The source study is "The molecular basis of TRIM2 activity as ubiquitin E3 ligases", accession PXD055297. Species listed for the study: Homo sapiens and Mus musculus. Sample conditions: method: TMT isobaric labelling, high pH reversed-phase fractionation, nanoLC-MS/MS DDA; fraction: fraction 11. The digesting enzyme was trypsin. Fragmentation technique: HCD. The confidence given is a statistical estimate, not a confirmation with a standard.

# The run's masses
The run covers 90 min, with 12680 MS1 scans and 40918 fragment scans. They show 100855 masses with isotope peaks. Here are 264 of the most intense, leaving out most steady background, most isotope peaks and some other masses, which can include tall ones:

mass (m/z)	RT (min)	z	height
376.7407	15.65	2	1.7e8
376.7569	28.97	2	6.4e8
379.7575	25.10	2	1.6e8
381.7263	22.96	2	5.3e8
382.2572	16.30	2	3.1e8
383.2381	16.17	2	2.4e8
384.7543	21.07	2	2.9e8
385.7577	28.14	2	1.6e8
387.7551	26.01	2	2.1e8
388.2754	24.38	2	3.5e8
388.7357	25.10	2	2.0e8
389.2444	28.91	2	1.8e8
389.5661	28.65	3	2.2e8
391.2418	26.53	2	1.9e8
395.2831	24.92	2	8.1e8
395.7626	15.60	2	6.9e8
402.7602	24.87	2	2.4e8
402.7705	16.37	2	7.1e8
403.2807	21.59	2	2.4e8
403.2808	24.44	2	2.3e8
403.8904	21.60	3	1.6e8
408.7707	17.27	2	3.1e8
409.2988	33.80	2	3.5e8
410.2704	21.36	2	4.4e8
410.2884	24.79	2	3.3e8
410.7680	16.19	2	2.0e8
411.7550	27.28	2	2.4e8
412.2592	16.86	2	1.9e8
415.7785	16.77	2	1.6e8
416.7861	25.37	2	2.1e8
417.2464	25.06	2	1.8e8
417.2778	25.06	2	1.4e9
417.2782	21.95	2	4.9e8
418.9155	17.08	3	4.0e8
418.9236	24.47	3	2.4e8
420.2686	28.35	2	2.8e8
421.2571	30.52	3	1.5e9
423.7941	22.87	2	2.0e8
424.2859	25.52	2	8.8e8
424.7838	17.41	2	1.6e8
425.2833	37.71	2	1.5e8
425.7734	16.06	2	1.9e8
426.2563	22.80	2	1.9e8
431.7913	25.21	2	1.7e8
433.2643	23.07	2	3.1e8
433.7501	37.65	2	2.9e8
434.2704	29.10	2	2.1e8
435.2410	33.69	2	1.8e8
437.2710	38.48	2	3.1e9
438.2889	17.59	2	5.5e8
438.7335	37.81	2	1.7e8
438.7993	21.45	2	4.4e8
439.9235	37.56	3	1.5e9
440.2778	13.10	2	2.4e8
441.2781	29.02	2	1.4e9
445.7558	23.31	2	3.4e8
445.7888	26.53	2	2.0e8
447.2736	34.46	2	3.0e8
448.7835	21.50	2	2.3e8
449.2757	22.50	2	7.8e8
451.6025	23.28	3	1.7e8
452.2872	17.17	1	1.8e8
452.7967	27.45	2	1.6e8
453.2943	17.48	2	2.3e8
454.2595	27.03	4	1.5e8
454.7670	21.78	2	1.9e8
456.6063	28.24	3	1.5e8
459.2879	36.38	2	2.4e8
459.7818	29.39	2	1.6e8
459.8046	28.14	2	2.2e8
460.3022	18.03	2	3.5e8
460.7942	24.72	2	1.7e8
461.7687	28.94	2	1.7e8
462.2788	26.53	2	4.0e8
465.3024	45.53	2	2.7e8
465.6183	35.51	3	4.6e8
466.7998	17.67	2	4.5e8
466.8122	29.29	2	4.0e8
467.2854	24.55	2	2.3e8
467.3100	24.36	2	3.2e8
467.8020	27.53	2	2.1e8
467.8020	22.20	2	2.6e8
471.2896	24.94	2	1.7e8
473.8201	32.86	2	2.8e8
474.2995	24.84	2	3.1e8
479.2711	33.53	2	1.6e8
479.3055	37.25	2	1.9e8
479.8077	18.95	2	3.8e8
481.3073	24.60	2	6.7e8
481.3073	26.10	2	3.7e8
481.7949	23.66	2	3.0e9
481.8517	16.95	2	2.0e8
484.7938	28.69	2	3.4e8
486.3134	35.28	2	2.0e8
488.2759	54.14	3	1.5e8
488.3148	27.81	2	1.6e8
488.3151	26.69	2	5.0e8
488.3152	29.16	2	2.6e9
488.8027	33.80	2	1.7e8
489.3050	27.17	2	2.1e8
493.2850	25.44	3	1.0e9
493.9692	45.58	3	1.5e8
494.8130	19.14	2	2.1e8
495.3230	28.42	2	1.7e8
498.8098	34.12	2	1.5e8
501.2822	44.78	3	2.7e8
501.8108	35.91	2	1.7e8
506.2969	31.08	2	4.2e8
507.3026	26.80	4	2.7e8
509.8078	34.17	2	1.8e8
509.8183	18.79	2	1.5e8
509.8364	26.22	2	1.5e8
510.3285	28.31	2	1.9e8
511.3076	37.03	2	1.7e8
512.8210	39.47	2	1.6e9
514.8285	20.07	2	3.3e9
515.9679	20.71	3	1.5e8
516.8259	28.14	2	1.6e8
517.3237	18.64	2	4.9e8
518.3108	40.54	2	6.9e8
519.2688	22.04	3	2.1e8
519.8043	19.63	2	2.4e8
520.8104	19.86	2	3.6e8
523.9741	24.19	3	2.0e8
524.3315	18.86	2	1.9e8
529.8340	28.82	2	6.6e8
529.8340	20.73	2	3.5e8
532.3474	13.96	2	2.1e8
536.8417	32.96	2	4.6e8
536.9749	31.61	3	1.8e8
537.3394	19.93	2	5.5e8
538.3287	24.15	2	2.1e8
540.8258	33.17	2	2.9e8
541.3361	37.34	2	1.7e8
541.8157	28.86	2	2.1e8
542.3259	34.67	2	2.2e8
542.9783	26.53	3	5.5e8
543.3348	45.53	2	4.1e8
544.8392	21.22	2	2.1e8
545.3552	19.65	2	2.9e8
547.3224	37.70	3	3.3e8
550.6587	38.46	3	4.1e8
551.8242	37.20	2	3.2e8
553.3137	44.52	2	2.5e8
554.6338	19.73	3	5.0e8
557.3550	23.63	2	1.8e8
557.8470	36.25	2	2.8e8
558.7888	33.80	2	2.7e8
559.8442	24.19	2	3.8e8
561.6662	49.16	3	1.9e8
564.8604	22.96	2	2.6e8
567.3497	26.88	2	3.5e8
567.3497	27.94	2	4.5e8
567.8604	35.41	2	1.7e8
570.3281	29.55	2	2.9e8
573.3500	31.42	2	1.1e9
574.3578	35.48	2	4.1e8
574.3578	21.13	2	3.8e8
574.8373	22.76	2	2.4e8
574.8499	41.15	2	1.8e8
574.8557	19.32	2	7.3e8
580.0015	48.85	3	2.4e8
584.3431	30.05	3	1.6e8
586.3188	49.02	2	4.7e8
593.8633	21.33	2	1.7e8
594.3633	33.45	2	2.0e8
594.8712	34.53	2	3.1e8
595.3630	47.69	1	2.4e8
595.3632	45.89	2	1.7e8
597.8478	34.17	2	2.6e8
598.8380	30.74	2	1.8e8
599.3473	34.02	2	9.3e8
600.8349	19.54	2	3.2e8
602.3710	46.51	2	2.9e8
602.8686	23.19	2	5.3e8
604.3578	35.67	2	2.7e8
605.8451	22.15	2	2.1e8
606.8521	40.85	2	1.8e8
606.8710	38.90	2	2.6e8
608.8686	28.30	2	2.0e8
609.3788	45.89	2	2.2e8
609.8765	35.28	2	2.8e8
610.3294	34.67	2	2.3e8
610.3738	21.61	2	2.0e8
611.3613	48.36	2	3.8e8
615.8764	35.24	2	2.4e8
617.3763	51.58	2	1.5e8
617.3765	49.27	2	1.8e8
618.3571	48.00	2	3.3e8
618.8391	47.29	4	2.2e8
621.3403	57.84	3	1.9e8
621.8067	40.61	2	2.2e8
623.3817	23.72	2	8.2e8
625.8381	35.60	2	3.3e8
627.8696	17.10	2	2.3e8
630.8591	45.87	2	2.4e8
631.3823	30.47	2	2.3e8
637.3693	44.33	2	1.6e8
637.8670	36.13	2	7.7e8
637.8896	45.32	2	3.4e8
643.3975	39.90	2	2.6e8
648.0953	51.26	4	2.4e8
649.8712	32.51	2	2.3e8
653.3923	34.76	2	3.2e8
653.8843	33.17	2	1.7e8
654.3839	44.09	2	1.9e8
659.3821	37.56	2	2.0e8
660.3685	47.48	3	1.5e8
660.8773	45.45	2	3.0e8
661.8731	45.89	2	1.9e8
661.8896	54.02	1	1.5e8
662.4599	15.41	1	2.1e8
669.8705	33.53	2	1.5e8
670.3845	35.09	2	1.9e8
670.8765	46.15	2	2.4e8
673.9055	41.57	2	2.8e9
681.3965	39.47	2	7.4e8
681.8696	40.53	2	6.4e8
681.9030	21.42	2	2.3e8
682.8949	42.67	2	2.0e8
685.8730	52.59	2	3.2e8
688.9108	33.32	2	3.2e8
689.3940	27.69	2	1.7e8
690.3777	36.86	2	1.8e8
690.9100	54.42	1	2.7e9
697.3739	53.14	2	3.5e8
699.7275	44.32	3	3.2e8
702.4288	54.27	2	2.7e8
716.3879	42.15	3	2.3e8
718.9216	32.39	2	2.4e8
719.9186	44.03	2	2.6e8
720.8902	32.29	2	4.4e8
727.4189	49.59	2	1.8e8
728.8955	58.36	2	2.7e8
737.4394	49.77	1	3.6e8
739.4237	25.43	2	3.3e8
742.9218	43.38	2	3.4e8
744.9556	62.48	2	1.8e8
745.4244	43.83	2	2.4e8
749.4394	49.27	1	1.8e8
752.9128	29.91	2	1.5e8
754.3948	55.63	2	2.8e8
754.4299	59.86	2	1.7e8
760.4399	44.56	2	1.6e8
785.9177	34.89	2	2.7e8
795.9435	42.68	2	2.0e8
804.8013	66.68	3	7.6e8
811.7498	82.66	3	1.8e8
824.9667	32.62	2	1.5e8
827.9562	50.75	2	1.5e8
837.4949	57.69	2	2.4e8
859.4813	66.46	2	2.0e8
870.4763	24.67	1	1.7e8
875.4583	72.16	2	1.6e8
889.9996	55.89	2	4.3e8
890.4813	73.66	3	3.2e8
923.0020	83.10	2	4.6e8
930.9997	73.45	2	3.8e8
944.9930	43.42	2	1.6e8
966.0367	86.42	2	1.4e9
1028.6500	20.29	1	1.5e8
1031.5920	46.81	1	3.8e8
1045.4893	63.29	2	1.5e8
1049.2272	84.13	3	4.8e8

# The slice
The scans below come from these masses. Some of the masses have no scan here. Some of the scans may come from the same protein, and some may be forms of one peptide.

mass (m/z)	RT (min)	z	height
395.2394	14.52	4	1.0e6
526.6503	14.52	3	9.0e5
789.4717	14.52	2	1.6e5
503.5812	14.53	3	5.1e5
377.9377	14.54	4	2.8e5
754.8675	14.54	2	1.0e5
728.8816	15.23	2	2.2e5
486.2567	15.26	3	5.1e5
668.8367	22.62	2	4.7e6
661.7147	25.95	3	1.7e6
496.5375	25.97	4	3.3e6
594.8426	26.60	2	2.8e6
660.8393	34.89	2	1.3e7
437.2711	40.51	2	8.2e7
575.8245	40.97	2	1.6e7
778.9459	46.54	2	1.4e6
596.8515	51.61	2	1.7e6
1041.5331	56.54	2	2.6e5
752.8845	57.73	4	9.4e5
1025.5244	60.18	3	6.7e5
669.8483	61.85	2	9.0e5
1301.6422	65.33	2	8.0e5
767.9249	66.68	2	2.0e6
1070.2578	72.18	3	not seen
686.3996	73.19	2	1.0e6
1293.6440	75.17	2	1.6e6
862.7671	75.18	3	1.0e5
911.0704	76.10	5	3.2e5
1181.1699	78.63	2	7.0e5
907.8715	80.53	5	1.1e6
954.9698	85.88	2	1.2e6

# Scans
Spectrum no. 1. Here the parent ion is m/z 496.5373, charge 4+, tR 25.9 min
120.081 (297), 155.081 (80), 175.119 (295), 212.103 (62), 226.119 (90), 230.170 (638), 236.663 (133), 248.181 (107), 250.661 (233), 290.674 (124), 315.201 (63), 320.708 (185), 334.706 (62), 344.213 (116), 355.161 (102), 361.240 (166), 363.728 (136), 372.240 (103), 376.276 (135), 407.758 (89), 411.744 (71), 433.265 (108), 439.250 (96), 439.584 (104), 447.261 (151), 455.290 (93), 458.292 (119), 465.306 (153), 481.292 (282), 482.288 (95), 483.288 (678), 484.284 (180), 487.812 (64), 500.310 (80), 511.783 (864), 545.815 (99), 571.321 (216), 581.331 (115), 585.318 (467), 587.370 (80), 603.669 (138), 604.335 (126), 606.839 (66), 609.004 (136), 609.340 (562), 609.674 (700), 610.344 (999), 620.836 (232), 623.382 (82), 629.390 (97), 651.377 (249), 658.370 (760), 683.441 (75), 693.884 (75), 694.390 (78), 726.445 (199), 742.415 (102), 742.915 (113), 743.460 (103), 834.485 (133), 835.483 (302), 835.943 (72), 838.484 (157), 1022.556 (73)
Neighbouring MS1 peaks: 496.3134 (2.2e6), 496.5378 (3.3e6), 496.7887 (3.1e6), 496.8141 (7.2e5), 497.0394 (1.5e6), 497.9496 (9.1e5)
ID: [TMT6plex]-NRPAPGAEFAPNK[TMT6plex]R
Confidence: 99%
Protein: Non-POU domain-containing octamer-binding protein (Nono, Q99K48)
Matched peaks:
ion	m/z
y1	175.119
y4(2+)	372.240
y5(2+)	407.758
y6(2+)	481.292
y7(2+)	545.815
y8(2+)	581.331
y10(2+)	658.370
y10(3+)	439.250
y11(2+)	693.884
y12(2+)	742.415
b1	344.213
b2	500.310
b2(2+)	250.661
b4(2+)	334.706
b6(2+)	411.744
b7(2+)	447.261
b8	1022.556
b8(2+)	511.783
b9(2+)	585.318
b10(2+)	620.836
y3-NH3	629.390
y3-NH3(2+)	315.201
y4-NH3	726.445
y4-NH3(2+)	363.728
b2-NH3	483.288
b3-NH3(2+)	290.674
b4-NH3	651.377
int. PG	155.081
int. PN	212.103
int. APG	226.119
int. PGAE	355.161
immonium F	120.081
whole tag	230.170
y10(3+)+i	439.584
y11(2+)+i	694.390
y12(2+)+i	742.915

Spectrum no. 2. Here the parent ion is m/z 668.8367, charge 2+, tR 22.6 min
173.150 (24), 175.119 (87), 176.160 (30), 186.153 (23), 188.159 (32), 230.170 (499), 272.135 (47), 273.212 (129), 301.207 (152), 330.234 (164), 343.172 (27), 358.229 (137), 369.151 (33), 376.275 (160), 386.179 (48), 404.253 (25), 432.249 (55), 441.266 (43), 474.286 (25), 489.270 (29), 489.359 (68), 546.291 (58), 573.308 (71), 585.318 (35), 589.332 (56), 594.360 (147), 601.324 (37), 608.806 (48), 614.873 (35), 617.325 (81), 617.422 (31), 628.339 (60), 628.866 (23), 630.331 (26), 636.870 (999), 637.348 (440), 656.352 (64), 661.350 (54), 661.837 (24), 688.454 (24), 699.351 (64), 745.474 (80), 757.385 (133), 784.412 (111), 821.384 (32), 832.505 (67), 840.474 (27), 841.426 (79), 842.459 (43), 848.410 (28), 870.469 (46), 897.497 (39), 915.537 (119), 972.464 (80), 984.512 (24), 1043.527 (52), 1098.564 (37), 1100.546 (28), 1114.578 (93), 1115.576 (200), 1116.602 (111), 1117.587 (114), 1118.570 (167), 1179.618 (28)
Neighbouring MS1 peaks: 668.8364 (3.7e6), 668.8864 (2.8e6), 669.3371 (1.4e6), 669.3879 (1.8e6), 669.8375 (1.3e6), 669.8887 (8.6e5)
ID: [TMT6plex]-AMGGAM[Oxidation]GINNR
Confidence: 90%
Protein: Non-POU domain-containing octamer-binding protein (Nono, Q99K48)
Matched peaks:
ion	m/z
y1	175.119
y5	573.308
y8	848.410
b1	301.207
b2	432.249
b3	489.270
b4	546.291
b5	617.325
b7	821.384
y2-NH3	272.135
y3-NH3	386.179
y6-CH4SO	656.352
y9-CH4SO	841.426
y10-CH4SO	972.464
b7-CH4SO	757.385
b8-CH4SO	870.469
b9-CH4SO	984.512
a1	273.212
a2	404.253
a5	589.332
whole tag	230.170

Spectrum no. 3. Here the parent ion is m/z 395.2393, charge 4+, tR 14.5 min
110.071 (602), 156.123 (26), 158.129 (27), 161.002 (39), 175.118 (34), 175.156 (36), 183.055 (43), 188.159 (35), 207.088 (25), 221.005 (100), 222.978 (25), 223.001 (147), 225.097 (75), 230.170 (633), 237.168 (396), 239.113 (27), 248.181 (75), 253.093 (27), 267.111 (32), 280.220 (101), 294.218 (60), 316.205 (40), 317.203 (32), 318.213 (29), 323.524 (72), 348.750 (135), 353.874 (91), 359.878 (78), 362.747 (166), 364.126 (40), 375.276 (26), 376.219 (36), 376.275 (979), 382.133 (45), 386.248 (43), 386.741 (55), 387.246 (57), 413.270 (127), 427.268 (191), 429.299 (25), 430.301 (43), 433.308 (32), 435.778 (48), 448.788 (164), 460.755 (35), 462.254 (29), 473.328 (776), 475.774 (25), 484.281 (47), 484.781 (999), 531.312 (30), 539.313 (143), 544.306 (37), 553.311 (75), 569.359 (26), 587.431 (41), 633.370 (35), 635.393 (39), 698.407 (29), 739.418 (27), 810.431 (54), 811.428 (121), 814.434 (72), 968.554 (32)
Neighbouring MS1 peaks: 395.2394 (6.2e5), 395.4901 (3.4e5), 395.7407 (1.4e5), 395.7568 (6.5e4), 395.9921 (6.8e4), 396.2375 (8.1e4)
ID: [TMT6plex]-K[TMT6plex]HEDHPK[TMT6plex]
Confidence: 99%
Protein: Nucleobindin-2 (Nucb2, P81117)
Matched peaks:
ion	m/z
y1	376.275
y2	473.328
y2(2+)	237.168
b1	587.431
b1(2+)	294.218
b2(2+)	362.747
b3(2+)	427.268
b4	968.554
b4(2+)	484.781
b4(3+)	323.524
b5(2+)	553.311
b4-H2O(2+)	475.774
b5-H2O(2+)	544.306
int. DH-CO	225.097
int. HE-CO	239.113
int. DH	253.093
int. HE	267.111
int. HED-H2O	364.126
int. HED	382.133
immonium H	110.071
whole tag	230.170

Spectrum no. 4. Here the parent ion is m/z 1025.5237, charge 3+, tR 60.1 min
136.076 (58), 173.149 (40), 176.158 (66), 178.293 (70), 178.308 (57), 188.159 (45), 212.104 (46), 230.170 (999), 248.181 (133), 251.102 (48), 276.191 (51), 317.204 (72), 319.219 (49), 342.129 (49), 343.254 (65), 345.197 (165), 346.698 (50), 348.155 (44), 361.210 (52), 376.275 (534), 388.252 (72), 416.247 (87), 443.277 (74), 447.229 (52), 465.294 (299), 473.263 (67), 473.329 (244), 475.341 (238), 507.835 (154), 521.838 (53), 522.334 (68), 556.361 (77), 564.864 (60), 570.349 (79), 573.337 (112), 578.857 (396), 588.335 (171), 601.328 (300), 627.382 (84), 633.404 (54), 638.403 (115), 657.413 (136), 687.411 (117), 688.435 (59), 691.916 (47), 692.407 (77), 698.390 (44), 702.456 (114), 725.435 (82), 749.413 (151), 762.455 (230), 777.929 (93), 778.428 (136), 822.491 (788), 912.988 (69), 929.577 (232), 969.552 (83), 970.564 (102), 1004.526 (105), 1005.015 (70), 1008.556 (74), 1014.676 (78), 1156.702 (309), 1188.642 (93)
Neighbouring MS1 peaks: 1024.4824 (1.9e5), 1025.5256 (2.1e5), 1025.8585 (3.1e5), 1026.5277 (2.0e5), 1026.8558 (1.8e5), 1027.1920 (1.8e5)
ID: [TMT6plex]-DK[TMT6plex]LNINPEDGM[Oxidation]ADYSDPSYVK[TMT6plex]
Confidence: 99%
Protein: Cell division cycle 5-like protein (Cdc5l, Q6A068)
Matched peaks:
ion	m/z
y1	376.275
y2	475.341
y3	638.403
y4	725.435
y5	822.491
b1	345.197
b2	702.456
b4	929.577
b4(2+)	465.294
b5(2+)	521.838
b6	1156.702
b6(2+)	578.857
b7(2+)	627.382
b8(2+)	691.916
b9(2+)	749.413
b10(2+)	777.929
b6-NH3(2+)	570.349
a1	317.204
int. NP	212.104
int. YS	251.102
int. PED	342.129
int. PSY	348.155
immonium Y	136.076
whole tag	230.170
b10(2+)+i	778.428

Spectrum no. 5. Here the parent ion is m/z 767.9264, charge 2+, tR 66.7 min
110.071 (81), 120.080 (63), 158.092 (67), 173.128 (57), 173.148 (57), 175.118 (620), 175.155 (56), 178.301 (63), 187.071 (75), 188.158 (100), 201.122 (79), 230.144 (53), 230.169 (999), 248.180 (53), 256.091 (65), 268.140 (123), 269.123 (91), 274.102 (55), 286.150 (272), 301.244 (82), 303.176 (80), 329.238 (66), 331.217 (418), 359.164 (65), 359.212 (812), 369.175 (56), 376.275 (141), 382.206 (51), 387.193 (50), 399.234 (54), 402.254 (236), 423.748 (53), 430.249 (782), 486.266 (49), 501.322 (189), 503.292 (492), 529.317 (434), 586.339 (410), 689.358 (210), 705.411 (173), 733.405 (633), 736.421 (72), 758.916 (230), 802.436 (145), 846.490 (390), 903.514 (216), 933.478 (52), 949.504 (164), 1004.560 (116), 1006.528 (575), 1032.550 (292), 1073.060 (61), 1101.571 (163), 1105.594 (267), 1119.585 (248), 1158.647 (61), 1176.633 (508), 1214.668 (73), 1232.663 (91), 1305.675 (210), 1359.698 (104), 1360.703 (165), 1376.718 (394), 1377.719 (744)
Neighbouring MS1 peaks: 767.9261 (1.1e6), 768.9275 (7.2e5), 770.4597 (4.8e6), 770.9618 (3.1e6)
ID: [TMT6plex]-EAVGFLGESLQR
Confidence: 99%
Protein: FRY like transcription coactivator (Fryl, F8VQ05)
Matched peaks:
ion	m/z
y1	175.118
y2	303.176
y4	503.292
y6	689.358
y7	802.436
y8	949.504
y9	1006.528
y10	1105.594
y11	1176.633
b1	359.212
b2	430.249
b3	529.317
b4	586.339
b5	733.405
b6	846.490
b7	903.514
b8	1032.550
b9	1119.585
b10	1232.663
y1-NH3	158.092
y2-NH3	286.150
y3-NH3	399.234
y4-NH3	486.266
b9-H2O	1101.571
b10-H2O	1214.668
a1	331.217
a2	402.254
a3	501.322
a5	705.411
a8	1004.560
precursor-H2O(2+)	758.916
int. SL-CO	173.128
int. GE	187.071
int. SL	201.122
int. GES-H2O	256.091
int. GES	274.102
immonium F	120.080
whole tag	230.169

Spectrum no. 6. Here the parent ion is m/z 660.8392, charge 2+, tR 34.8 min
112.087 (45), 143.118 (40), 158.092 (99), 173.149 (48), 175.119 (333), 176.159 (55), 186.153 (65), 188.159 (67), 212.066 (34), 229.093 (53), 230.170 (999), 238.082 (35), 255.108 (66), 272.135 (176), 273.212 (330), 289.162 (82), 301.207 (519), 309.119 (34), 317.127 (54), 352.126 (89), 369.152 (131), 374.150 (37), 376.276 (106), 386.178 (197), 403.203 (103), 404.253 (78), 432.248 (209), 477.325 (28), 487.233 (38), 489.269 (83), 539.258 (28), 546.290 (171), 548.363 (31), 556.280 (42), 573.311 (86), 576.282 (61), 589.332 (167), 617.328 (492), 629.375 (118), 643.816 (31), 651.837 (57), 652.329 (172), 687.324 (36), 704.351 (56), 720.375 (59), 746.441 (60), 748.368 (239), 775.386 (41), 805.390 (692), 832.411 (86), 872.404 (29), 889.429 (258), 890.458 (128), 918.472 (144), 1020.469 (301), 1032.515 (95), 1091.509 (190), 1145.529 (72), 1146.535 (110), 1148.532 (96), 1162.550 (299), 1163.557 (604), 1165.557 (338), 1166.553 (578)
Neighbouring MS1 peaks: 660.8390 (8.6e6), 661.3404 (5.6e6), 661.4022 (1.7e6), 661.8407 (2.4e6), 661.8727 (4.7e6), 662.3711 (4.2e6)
Against scan 2, this peptide measures about 15.99 Da lighter. Shared peaks include that scan's b1, b2, b3, b4, b5, y1 and y5. Shifted by that mass: scan 2's b7 to 805.390, y8 to 832.411.
ID: [TMT6plex]-AMGGAMGINNR
Confidence: 99%
Protein: Non-POU domain-containing octamer-binding protein (Nono, Q99K48)
Matched peaks:
ion	m/z
y1	175.119
y2	289.162
y3	403.203
y5	573.311
y6	704.351
y7	775.386
y8	832.411
y9	889.429
y10	1020.469
b1	301.207
b2	432.248
b3	489.269
b4	546.290
b5	617.328
b6	748.368
b7	805.390
b8	918.472
b9	1032.515
y1-NH3	158.092
y2-NH3	272.135
y3-NH3	386.178
y5-NH3	556.280
y6-NH3	687.324
y9-NH3	872.404
a1	273.212
a2	404.253
a5	589.332
a6	720.375
precursor-H2O(2+)	651.837
precursor-NH3(2+)	652.329
int. NN	229.093
int. MGGA	317.127
immonium R-NH3	112.087
whole tag	230.170

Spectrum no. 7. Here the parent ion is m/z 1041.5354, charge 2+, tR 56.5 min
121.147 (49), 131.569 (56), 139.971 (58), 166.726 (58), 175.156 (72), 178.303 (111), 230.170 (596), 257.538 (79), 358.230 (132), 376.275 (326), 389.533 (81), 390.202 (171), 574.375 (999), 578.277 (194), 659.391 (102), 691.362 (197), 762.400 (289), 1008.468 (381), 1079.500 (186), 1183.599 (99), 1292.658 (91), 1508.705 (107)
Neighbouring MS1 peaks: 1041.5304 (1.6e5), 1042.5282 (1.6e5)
ID: [TMT6plex]-C[Carbamidomethyl]TSLAMDAVNTDPTK[TMT6plex]
Confidence: 99%
Protein: Tyrosine-protein kinase ABL1 (Abl1, P00520)
Matched peaks:
ion	m/z
y1	376.275
y3	574.375
b1	390.202
b3	578.277
b4	691.362
b5	762.400
b7	1008.468
b8	1079.500
whole tag	230.170

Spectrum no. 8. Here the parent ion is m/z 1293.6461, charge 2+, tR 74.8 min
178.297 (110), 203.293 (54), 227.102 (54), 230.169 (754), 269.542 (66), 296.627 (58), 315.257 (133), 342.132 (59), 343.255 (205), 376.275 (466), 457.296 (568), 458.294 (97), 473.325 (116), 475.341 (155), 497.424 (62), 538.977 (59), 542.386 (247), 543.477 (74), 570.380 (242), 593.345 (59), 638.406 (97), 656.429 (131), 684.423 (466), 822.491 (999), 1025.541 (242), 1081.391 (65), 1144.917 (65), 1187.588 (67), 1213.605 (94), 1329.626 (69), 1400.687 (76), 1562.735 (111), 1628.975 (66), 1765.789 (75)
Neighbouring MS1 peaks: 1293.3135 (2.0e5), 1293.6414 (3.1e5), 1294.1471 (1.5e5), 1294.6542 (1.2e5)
Against scan 4, this peptide measures about 488.27 Da lighter. The peaks in common include that scan's y1, y2, y3 and y5.
ID: [TMT6plex]-LNINPEDGMADYSDPSYVK[TMT6plex]
Confidence: 99%
Protein: Cell division cycle 5-like protein (Cdc5l, Q6A068)
Matched peaks:
ion	m/z
y1	376.275
y2	475.341
y3	638.406
y5	822.491
b1	343.255
b2	457.296
b3	570.380
b4	684.423
b7	1025.541
b9	1213.605
b12	1562.735
a1	315.257
a3	542.386
a4	656.429
int. PE	227.102
int. PED	342.132
whole tag	230.169

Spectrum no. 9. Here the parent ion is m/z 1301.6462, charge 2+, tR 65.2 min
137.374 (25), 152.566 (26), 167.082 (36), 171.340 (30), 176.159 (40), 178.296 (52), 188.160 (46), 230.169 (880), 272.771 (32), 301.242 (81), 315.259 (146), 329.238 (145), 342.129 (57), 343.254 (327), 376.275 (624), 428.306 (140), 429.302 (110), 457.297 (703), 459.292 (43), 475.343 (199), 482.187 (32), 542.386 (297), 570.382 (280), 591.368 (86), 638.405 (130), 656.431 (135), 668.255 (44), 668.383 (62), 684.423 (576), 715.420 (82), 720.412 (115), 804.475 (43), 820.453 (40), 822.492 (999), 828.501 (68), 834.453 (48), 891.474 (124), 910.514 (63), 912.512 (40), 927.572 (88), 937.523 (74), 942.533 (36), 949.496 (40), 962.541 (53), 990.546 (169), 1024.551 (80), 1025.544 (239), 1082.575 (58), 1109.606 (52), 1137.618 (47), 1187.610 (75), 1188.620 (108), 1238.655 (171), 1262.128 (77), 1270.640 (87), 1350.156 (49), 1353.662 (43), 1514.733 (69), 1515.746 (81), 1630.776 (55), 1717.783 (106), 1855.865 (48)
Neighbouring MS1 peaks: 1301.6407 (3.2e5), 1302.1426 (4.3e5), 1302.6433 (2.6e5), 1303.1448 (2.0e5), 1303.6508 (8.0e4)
Against scan 8, this peptide measures about 16.00 Da heavier. The peaks in common include that scan's b2, b3, b4, b7, y1, y2, y3 and y5.
ID: [TMT6plex]-LNINPEDGM[Oxidation]ADYSDPSYVK[TMT6plex]
Confidence: 99%
Protein: Cell division cycle 5-like protein (Cdc5l, Q6A068)
Matched peaks:
ion	m/z
y1	376.275
y2	475.343
y3	638.405
y5	822.492
y6	937.523
y7	1024.551
y8	1187.610
b1	343.254
b2	457.297
b3	570.382
b4	684.423
b6	910.514
b7	1025.544
b8	1082.575
y5-H2O	804.475
b12-CH4SO	1514.733
a1	315.259
a2	429.302
a3	542.386
a4	656.431
int. PED	342.129
whole tag	230.169
y8+i	1188.620
b12-CH4SO+i	1515.746

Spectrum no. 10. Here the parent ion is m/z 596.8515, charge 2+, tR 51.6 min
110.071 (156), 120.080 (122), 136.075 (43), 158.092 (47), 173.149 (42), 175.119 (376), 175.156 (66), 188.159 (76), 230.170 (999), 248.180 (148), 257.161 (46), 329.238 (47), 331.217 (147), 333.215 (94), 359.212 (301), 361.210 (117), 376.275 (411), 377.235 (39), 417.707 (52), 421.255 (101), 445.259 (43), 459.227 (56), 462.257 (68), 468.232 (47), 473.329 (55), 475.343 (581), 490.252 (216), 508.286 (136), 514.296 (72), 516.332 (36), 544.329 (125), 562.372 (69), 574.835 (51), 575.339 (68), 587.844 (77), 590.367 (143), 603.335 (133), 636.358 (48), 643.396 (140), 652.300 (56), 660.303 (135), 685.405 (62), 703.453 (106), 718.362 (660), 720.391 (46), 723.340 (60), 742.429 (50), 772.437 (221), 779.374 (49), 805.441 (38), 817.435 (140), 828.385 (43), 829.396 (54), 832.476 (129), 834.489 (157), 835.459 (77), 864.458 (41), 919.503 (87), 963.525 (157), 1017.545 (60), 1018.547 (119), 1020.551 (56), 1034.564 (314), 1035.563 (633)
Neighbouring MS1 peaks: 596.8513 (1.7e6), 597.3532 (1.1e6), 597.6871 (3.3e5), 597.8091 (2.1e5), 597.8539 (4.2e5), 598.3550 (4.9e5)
ID: [TMT6plex]-GTGVVEFVR
Confidence: 90%
Protein: Serine/arginine-rich splicing factor 1 (Srsf1, Q6PDM2)
Matched peaks:
ion	m/z
y1	175.119
y3	421.255
b3	445.259
b4	544.329
b5	643.396
b6	772.437
b7	919.503
y1-NH3	158.092
y2-NH3	257.161
a4	516.332
precursor-H2O(2+)	587.844
immonium F	120.080
whole tag	230.170

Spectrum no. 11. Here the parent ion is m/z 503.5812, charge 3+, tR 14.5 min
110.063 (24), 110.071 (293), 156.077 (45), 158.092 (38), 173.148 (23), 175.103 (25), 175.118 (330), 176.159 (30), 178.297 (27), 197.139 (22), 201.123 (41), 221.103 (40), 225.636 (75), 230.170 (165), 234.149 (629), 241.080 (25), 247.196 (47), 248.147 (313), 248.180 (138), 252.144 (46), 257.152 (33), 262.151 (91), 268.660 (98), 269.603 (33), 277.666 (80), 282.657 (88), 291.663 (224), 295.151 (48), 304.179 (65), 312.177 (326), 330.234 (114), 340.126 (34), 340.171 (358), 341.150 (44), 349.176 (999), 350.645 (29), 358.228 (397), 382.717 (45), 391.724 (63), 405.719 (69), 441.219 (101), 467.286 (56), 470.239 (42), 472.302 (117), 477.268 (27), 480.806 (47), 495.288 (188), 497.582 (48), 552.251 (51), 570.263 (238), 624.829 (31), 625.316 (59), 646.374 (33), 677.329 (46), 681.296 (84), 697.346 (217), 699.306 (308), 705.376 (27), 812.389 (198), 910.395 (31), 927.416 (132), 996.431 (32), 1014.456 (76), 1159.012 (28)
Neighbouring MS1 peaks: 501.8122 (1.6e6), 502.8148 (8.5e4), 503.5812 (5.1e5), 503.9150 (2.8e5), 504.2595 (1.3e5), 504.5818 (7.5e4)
ID: [TMT6plex]-QHSDLEEEHR
Confidence: 99%
Protein: Golgi integral membrane protein 4 (Golim4, Q8BXA1)
Matched peaks:
ion	m/z
y1	175.118
y2	312.177
y3	441.219
y4	570.263
y5	699.306
y6	812.389
y7	927.416
y8	1014.456
b1	358.228
b2	495.288
b2(2+)	248.147
b3(2+)	291.663
b4	697.346
b4(2+)	349.176
b5(2+)	405.719
b6(2+)	470.239
y1-NH3	158.092
y2-NH3	295.151
y4-H2O	552.251
y5-H2O	681.296
y5-H2O(2+)	341.150
y7-NH3	910.395
y8-H2O	996.431
b3-H2O(2+)	282.657
b4-H2O(2+)	340.171
a1	330.234
precursor-H2O(3+)	497.582
int. HSD	340.126
immonium H	110.071
whole tag	230.170

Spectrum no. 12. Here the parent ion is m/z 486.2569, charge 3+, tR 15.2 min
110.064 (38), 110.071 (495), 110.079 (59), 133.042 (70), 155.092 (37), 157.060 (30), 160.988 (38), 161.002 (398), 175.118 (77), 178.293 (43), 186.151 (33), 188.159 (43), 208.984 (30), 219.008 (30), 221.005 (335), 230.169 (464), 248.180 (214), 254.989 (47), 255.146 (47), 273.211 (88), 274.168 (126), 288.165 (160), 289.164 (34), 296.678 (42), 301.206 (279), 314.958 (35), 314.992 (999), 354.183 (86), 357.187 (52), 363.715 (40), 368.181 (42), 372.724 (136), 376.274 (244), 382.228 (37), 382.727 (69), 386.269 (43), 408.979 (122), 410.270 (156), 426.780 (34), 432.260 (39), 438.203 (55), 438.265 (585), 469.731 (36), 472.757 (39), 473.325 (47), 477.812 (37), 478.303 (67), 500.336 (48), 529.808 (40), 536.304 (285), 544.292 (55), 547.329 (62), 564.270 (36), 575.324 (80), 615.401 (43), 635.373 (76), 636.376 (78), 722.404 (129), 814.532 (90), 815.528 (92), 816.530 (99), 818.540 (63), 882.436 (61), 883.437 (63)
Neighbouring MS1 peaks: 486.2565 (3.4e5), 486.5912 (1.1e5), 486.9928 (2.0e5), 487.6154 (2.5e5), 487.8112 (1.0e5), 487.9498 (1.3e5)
ID: [TMT6plex]-AHHC[Carbamidomethyl]SVC[Carbamidomethyl]K[TMT6plex]
Confidence: 99%
Protein: Palmitoyltransferase ZDHHC3 (Zdhhc3, Q8R173)
Matched peaks:
ion	m/z
y1	376.274
y2	536.304
y3	635.373
y4	722.404
y5	882.436
b1	301.206
b2	438.265
b3	575.324
b3(2+)	288.165
b4(2+)	368.181
a1	273.211
a2	410.270
a3	547.329
immonium H	110.071
immonium C(cam)	133.042
whole tag	230.169
y5+i	883.437

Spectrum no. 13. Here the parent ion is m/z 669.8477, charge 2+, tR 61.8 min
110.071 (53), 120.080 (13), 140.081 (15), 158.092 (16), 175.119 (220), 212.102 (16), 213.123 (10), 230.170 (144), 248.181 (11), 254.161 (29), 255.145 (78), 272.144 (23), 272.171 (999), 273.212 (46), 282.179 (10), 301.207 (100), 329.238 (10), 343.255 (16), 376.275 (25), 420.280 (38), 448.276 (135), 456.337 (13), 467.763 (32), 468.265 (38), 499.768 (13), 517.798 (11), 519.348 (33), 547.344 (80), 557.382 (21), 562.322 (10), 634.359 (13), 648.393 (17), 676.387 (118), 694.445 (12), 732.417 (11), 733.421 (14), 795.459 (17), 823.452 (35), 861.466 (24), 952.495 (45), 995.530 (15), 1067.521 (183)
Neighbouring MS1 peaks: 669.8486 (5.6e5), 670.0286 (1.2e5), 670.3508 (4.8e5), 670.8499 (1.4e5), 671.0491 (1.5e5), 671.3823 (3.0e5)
ID: [TMT6plex]-AFVEFEDPR
Confidence: 99%
Protein: Serine/arginine-rich splicing factor 1 (Srsf1, Q6PDM2) (or a close relative)
Matched peaks:
ion	m/z
y1	175.119
y2	272.171
b1	301.207
b2	448.276
b3	547.344
b4	676.387
b5	823.452
b6	952.495
b7	1067.521
y1-NH3	158.092
y2-H2O	254.161
y2-NH3	255.145
a1	273.212
a2	420.280
a3	519.348
a4	648.393
a5	795.459
immonium F	120.080
whole tag	230.170

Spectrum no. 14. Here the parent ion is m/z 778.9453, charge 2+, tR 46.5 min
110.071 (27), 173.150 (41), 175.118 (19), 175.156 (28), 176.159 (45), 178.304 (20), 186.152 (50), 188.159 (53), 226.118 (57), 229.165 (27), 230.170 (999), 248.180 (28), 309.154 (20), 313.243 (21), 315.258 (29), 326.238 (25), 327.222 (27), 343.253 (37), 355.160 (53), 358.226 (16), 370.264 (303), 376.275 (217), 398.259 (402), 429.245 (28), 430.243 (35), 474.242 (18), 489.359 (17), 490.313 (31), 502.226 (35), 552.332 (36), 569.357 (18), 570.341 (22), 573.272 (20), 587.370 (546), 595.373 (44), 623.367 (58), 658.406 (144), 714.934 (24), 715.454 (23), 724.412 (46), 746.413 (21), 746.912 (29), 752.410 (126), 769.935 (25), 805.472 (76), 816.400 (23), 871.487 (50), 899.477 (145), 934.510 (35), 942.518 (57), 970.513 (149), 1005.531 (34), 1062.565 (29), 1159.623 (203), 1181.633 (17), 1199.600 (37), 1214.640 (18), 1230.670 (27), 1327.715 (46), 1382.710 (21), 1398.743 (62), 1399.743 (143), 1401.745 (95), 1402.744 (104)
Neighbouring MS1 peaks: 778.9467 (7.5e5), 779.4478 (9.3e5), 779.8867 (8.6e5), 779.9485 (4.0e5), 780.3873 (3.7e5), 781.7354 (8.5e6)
ID: [TMT6plex]-PAPGAEFAPNK[TMT6plex]
Confidence: 99%
Protein: Non-POU domain-containing octamer-binding protein (Nono, Q99K48)
Matched peaks:
ion	m/z
y1	376.275
y2	490.313
y3	587.370
y4	658.406
y5	805.472
y6	934.510
y8	1062.565
y9	1159.623
y10	1230.670
b1	327.222
b2	398.259
b4	552.332
b5	623.367
b6	752.410
b7	899.477
b8	970.513
y3-H2O	569.357
y3-NH3	570.341
a2	370.264
a5	595.373
a6	724.412
a7	871.487
a8	942.518
precursor-H2O(2+)	769.935
int. APG	226.118
int. PGAE	355.160
int. PGAEF	502.226
whole tag	230.170

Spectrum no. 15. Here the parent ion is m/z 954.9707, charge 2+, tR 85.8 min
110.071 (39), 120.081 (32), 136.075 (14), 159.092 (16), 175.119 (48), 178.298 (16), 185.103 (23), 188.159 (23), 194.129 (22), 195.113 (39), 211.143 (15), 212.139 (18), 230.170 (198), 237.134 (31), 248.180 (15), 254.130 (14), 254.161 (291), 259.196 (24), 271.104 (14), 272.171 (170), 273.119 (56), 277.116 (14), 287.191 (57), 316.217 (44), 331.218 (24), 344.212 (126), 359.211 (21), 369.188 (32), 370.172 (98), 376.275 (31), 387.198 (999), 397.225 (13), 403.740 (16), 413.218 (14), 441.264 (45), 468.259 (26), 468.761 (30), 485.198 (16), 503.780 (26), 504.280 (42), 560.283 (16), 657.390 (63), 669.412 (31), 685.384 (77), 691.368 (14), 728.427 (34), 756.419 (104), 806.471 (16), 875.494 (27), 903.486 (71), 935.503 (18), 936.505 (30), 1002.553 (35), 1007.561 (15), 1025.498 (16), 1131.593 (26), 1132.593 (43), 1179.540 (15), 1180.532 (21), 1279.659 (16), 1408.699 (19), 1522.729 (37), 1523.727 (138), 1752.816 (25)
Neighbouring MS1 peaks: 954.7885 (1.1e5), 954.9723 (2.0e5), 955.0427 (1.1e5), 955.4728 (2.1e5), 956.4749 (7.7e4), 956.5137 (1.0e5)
ID: [TMT6plex]-GGPPFAFVEFEDPRD
Confidence: 99%
Protein: Serine/arginine-rich splicing factor 1 (Srsf1, Q6PDM2)
Matched peaks:
ion	m/z
y3	387.198
b1	287.191
b2	344.212
b3	441.264
b5	685.384
b6	756.419
b7	903.486
b8	1002.553
b9	1131.593
b12	1522.729
y2-NH3	273.119
y3-H2O	369.188
y3-NH3	370.172
y4-NH3	485.198
a1	259.196
a2	316.217
a5	657.390
a6	728.427
a7	875.494
int. PP	195.113
int. PR	254.161
int. EF	277.116
int. PPFA	413.218
int. PPFAF	560.283
immonium F	120.081
whole tag	230.170

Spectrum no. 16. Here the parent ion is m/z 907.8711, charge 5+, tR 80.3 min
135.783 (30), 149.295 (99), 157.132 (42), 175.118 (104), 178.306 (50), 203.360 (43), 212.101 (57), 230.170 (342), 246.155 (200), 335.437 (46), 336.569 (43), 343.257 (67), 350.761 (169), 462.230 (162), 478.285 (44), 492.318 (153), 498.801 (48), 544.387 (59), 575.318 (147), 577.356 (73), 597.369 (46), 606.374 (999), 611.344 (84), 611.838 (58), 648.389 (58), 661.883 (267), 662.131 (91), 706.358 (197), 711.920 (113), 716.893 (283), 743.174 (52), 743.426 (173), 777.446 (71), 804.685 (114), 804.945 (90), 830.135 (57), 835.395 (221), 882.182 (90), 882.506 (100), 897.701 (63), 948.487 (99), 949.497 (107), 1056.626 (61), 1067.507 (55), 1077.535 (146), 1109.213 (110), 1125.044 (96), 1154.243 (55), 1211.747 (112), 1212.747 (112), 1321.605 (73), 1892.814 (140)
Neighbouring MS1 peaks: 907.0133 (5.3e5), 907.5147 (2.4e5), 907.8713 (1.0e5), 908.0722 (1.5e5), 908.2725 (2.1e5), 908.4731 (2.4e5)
ID: [TMT6plex]-LK[TMT6plex]PGEIDPNPETK[TMT6plex]PARPDPIDMDEDELEMLSEAR
Confidence: 90%
Protein: Cell division cycle 5-like protein (Cdc5l, Q6A068)
Matched peaks:
ion	m/z
y1	175.118
y2	246.155
y4	462.230
y5	575.318
y6	706.358
y7	835.395
y8	948.487
y9	1077.535
y11	1321.605
y16	1892.814
b1	343.257
b2(2+)	350.761
b5(2+)	492.318
b7	1211.747
b7(2+)	606.374
b9(2+)	711.920
b7-H2O(2+)	597.369
int. PN	212.101
whole tag	230.170
y8+i	949.497
b7+i	1212.747

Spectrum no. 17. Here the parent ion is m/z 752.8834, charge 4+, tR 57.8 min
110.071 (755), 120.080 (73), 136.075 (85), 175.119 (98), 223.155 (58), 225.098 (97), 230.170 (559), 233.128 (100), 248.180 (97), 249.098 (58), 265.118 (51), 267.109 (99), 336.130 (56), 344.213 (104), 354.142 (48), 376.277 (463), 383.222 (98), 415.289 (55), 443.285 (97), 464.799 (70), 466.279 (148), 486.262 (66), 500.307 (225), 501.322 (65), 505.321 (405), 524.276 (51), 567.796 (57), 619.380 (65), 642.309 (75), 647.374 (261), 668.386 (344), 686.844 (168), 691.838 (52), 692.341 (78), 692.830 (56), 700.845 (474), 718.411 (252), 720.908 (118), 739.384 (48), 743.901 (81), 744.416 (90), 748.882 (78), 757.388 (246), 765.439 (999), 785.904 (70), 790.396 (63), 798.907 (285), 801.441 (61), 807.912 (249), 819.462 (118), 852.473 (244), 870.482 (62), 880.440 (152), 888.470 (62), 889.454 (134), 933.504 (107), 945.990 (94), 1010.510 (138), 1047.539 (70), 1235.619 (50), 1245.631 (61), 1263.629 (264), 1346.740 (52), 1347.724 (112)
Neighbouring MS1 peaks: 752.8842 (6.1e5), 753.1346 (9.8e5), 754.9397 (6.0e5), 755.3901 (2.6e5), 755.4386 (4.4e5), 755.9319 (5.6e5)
ID: [TMT6plex]-NVGFATNNSEHITYLEHSPYEK[TMT6plex]
Confidence: 99%
Protein: Cell division cycle 5-like protein (Cdc5l, Q6A068)
Matched peaks:
ion	m/z
y1	376.277
y2	505.321
y3	668.386
y4	765.439
y4(2+)	383.222
y5	852.473
b1	344.213
b2	443.285
b3	500.307
b4	647.374
b5	718.411
b6	819.462
b7	933.504
b8	1047.539
b10	1263.629
b11(2+)	700.845
b12(2+)	757.388
b13(2+)	807.912
b15(2+)	945.990
b16(2+)	1010.510
y6-H2O(2+)	486.262
y10-H2O(2+)	739.384
b11-H2O(2+)	691.838
b12-NH3(2+)	748.882
b13-H2O(2+)	798.907
b14-H2O(2+)	880.440
a2	415.289
a4	619.380
int. HS	225.098
int. EH-H2O	249.098
int. TY	265.118
int. EH	267.109
int. SEH-H2O	336.130
int. SEH	354.142
immonium H	110.071
immonium F	120.080
immonium Y	136.075
whole tag	230.170
b11-H2O(2+)+i	692.341

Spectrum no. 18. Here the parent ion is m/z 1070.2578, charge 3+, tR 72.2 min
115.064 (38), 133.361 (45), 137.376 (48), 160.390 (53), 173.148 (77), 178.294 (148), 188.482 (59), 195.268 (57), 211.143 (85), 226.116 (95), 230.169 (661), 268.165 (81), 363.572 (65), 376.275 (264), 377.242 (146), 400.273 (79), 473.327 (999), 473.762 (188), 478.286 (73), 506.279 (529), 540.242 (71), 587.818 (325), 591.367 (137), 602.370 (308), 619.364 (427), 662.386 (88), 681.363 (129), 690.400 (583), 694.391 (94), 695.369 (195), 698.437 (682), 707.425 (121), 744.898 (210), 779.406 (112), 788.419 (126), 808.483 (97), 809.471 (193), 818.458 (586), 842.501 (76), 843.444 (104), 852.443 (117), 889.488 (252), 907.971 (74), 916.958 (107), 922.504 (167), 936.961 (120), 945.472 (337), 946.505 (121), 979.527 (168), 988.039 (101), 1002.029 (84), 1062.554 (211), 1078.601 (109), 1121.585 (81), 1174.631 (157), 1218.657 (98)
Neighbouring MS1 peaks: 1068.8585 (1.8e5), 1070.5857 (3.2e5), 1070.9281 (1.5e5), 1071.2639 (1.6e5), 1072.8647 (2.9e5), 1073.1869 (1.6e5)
ID: [TMT6plex]-EDK[TMT6plex]DLDSQVSQEGLGPLLQPQPK[TMT6plex]
Confidence: 99%
Protein: HCLS1-associated protein X-1 (Hax1, O35387)
Matched peaks:
ion	m/z
y1	376.275
y2	473.327
y4	698.437
b4(2+)	473.762
b6	1174.631
b6(2+)	587.818
b8(2+)	695.369
b9(2+)	744.898
b10(2+)	788.419
b11(2+)	852.443
b12(2+)	916.958
b13(2+)	945.472
y5-NH3	809.471
b10-H2O(2+)	779.406
b11-H2O(2+)	843.444
b13-NH3(2+)	936.961
int. PL	211.143
int. QP	226.116
int. LGP	268.165
whole tag	230.169

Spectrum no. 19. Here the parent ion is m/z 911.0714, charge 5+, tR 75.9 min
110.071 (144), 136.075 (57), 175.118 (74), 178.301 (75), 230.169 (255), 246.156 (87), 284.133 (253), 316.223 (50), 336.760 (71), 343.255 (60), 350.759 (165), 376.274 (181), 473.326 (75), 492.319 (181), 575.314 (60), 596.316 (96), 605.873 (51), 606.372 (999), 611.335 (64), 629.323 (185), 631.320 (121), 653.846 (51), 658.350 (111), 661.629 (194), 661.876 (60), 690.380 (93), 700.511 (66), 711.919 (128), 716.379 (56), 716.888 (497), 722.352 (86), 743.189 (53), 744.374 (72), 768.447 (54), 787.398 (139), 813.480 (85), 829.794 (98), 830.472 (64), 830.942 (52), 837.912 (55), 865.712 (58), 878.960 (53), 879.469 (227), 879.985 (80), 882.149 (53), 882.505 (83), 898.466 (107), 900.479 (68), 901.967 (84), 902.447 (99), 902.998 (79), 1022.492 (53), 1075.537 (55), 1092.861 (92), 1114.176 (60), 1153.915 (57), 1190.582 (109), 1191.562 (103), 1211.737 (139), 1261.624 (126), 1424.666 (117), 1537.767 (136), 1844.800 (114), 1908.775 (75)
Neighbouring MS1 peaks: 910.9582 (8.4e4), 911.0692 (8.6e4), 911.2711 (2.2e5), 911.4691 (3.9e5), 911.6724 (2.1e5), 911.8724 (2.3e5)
Compared with scan 16, this peptide measures about 16.00 Da heavier. The peaks in common include that scan's b2(2+), b5(2+), b7, b7(2+), b9(2+), y1, y2 and y5. Moved by the same mass: scan 16's y6 to 722.352.
ID: [TMT6plex]-LK[TMT6plex]PGEIDPNPETK[TMT6plex]PARPDPIDMDEDELEM[Oxidation]LSEAR
Confidence: 85%
Other contenders: [TMT6plex]-LK[TMT6plex]PGEIDPNPETK[TMT6plex]PARPDPIDM[Oxidation]DEDELEMLSEAR [5%]
The fragments leave the site open.
Protein: Cell division cycle 5-like protein (Cdc5l, Q6A068)
Matched peaks (top candidate):
ion	m/z
y1	175.118
y2	246.156
y5	575.314
y6	722.352
b1	343.255
b2	700.511
b2(2+)	350.759
b5(2+)	492.319
b7	1211.737
b7(2+)	606.372
b9(2+)	711.919
y6-CH4SO	658.350
y7-CH4SO	787.398
y8-CH4SO	900.479
whole tag	230.169

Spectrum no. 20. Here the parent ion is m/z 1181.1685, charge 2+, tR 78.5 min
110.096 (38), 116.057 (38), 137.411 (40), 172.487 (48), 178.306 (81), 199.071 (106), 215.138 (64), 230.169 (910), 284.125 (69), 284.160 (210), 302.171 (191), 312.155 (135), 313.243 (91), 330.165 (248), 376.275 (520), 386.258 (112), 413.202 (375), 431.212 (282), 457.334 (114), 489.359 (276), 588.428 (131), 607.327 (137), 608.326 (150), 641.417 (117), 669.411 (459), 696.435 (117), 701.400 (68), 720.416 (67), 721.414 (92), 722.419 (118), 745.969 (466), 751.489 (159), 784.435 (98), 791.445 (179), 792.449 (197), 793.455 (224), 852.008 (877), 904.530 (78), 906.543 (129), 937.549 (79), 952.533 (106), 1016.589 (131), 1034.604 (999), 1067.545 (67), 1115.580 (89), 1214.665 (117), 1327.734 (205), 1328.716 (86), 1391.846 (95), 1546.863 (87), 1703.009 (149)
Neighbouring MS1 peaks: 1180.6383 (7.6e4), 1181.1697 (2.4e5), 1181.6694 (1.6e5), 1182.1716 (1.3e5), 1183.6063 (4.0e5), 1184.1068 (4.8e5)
ID: [Acetyl]-SSITIDPDVK[TMT6plex]PGEYVIK[TMT6plex]
Confidence: 99%
Protein: FRY like transcription coactivator (Fryl, F8VQ05)
Matched peaks:
ion	m/z
y1	376.275
y2	489.359
y3	588.428
y4	751.489
y6	937.549
y7	1034.604
y8(2+)	696.435
y9(2+)	745.969
y11	1703.009
y11(2+)	852.008
y14(2+)	1016.589
b3	330.165
b4	431.212
b10	1327.734
b2-H2O	199.071
b3-H2O	312.155
b4-H2O	413.202
a3	302.171
int. IT	215.138
int. PGE	284.125
int. VK[TMT6plex]	457.334
int. PDVK[TMT6plex]	669.411
whole tag	230.169

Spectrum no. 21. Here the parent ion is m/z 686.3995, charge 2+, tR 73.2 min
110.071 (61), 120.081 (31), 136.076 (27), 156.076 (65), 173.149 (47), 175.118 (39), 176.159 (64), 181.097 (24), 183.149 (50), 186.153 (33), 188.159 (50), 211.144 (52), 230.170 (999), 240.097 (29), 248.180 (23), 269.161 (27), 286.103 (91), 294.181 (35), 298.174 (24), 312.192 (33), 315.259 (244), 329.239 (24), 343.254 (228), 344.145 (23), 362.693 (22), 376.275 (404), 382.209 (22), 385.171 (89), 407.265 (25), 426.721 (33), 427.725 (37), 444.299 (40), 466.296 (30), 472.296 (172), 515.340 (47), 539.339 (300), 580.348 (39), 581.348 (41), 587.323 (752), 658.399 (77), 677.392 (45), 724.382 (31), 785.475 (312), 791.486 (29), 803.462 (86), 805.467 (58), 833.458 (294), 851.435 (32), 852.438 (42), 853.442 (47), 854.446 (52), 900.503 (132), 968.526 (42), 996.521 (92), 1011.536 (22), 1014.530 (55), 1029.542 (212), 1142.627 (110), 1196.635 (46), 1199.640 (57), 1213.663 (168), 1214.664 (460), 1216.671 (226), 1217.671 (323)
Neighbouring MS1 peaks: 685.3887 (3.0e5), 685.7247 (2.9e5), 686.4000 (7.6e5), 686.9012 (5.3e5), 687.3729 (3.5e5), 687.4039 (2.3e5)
ID: [TMT6plex]-IEDVFYK[TMT6plex]
Confidence: 95%
Protein: Serine/arginine-rich splicing factor 1 (Srsf1, Q6PDM2)
Matched peaks:
ion	m/z
y1	376.275
y2	539.339
y4	785.475
y5	900.503
y6	1029.542
b1	343.254
b2	472.296
b3	587.323
b5	833.458
b6	996.521
y6-H2O	1011.536
a1	315.259
a2	444.299
a5	805.467
a6	968.526
precursor-H2O(2+)	677.392
int. EDV	344.145
immonium F	120.081
immonium Y	136.076
whole tag	230.170

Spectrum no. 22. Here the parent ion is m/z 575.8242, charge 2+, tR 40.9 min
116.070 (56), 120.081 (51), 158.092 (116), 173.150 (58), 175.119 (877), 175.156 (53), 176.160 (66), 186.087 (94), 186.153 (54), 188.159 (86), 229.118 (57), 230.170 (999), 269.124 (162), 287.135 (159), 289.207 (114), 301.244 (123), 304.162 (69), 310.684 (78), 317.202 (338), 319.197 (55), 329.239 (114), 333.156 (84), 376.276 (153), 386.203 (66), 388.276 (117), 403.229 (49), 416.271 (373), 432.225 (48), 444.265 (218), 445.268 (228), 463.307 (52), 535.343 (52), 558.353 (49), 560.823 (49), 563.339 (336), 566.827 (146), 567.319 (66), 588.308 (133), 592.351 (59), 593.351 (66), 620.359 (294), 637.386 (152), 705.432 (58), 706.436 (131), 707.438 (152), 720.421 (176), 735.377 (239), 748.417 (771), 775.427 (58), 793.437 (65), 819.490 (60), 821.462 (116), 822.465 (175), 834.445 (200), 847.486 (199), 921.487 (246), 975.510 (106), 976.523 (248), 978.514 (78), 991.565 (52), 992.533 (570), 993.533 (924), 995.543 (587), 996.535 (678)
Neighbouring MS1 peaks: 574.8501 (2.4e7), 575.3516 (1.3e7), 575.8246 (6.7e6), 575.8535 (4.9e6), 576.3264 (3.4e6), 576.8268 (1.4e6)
ID: [TMT6plex]-SVFGQVER
Confidence: 99%
Protein: Non-POU domain-containing octamer-binding protein (Nono, Q99K48)
Matched peaks:
ion	m/z
y1	175.119
y2	304.162
y3	403.229
y5	588.308
y6	735.377
y7	834.445
b1	317.202
b2	416.271
b3	563.339
b4	620.359
b5	748.417
b6	847.486
b7	976.523
y1-NH3	158.092
y2-NH3	287.135
y3-NH3	386.203
a1	289.207
a2	388.276
a3	535.343
a5	720.421
a6	819.490
int. GQ	186.087
int. VE	229.118
int. FGQ	333.156
int. VFGQ	432.225
immonium F	120.081
whole tag	230.170

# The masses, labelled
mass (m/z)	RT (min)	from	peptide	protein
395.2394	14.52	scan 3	[TMT6plex]-K[TMT6plex]HEDHPK[TMT6plex]	Nucb2
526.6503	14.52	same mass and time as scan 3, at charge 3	[TMT6plex]-K[TMT6plex]HEDHPK[TMT6plex]	Nucb2
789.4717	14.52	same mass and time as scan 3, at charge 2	[TMT6plex]-K[TMT6plex]HEDHPK[TMT6plex]	Nucb2
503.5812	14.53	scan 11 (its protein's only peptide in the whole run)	[TMT6plex]-QHSDLEEEHR	Golim4 (rests on one peptide)
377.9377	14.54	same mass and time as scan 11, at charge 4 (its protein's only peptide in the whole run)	[TMT6plex]-QHSDLEEEHR	Golim4 (rests on one peptide)
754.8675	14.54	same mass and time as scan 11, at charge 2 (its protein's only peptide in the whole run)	[TMT6plex]-QHSDLEEEHR	Golim4 (rests on one peptide)
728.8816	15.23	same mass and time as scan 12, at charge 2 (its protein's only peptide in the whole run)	[TMT6plex]-AHHC[Carbamidomethyl]SVC[Carbamidomethyl]K[TMT6plex]	Zdhhc3 (rests on one peptide)
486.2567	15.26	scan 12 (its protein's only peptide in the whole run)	[TMT6plex]-AHHC[Carbamidomethyl]SVC[Carbamidomethyl]K[TMT6plex]	Zdhhc3 (rests on one peptide)
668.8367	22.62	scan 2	[TMT6plex]-AMGGAM[Oxidation]GINNR	Nono
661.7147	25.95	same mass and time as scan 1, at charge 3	[TMT6plex]-NRPAPGAEFAPNK[TMT6plex]R	Nono
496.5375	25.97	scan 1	[TMT6plex]-NRPAPGAEFAPNK[TMT6plex]R	Nono
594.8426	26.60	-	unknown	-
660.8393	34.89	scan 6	[TMT6plex]-AMGGAMGINNR	Nono
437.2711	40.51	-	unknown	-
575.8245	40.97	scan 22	[TMT6plex]-SVFGQVER	Nono
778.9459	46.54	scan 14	[TMT6plex]-PAPGAEFAPNK[TMT6plex]	Nono
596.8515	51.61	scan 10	[TMT6plex]-GTGVVEFVR	Srsf1
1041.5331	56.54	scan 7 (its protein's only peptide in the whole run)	[TMT6plex]-C[Carbamidomethyl]TSLAMDAVNTDPTK[TMT6plex]	Abl1 (rests on one peptide)
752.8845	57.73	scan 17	[TMT6plex]-NVGFATNNSEHITYLEHSPYEK[TMT6plex]	Cdc5l
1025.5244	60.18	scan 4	[TMT6plex]-DK[TMT6plex]LNINPEDGM[Oxidation]ADYSDPSYVK[TMT6plex]	Cdc5l
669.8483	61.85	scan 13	[TMT6plex]-AFVEFEDPR	Srsf1 (or a close relative)
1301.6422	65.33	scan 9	[TMT6plex]-LNINPEDGM[Oxidation]ADYSDPSYVK[TMT6plex]	Cdc5l
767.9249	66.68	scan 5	[TMT6plex]-EAVGFLGESLQR	Fryl
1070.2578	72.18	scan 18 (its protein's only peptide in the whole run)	[TMT6plex]-EDK[TMT6plex]DLDSQVSQEGLGPLLQPQPK[TMT6plex]	Hax1 (rests on one peptide)
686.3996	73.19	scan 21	[TMT6plex]-IEDVFYK[TMT6plex]	Srsf1
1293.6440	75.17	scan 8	[TMT6plex]-LNINPEDGMADYSDPSYVK[TMT6plex]	Cdc5l
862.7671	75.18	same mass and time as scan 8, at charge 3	[TMT6plex]-LNINPEDGMADYSDPSYVK[TMT6plex]	Cdc5l
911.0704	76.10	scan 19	[TMT6plex]-LK[TMT6plex]PGEIDPNPETK[TMT6plex]PARPDPIDMDEDELEM[Oxidation]LSEAR (site uncertain)	Cdc5l
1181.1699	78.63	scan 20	[Acetyl]-SSITIDPDVK[TMT6plex]PGEYVIK[TMT6plex]	Fryl
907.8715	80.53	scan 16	[TMT6plex]-LK[TMT6plex]PGEIDPNPETK[TMT6plex]PARPDPIDMDEDELEMLSEAR	Cdc5l
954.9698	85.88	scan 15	[TMT6plex]-GGPPFAFVEFEDPRD	Srsf1

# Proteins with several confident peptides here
- Scans 1, 2, 6, 14 and 22: 4 peptides of Non-POU domain-containing octamer-binding protein (Nono, Q99K48). These scans cover residues 171-178, 390-400 and 457-470 of its 473 residues.
- Scans 4, 8, 9, 16, 17 and 19: 4 peptides of Cell division cycle 5-like protein (Cdc5l, Q6A068). These scans cover residues 123-156, 446-466 and 602-623 of its 802 residues.
- Scans 5 and 20: 2 peptides of FRY like transcription coactivator (Fryl, F8VQ05). These scans cover residues 2-18 and 2727-2738 of its 3007 residues.
- Scans 10, 13, 15 and 21: 4 peptides of Serine/arginine-rich splicing factor 1 (Srsf1, Q6PDM2). These scans cover residues 32-38, 52-66 and 156-164 of its 248 residues. 1 of the peptides could also come from a close relative.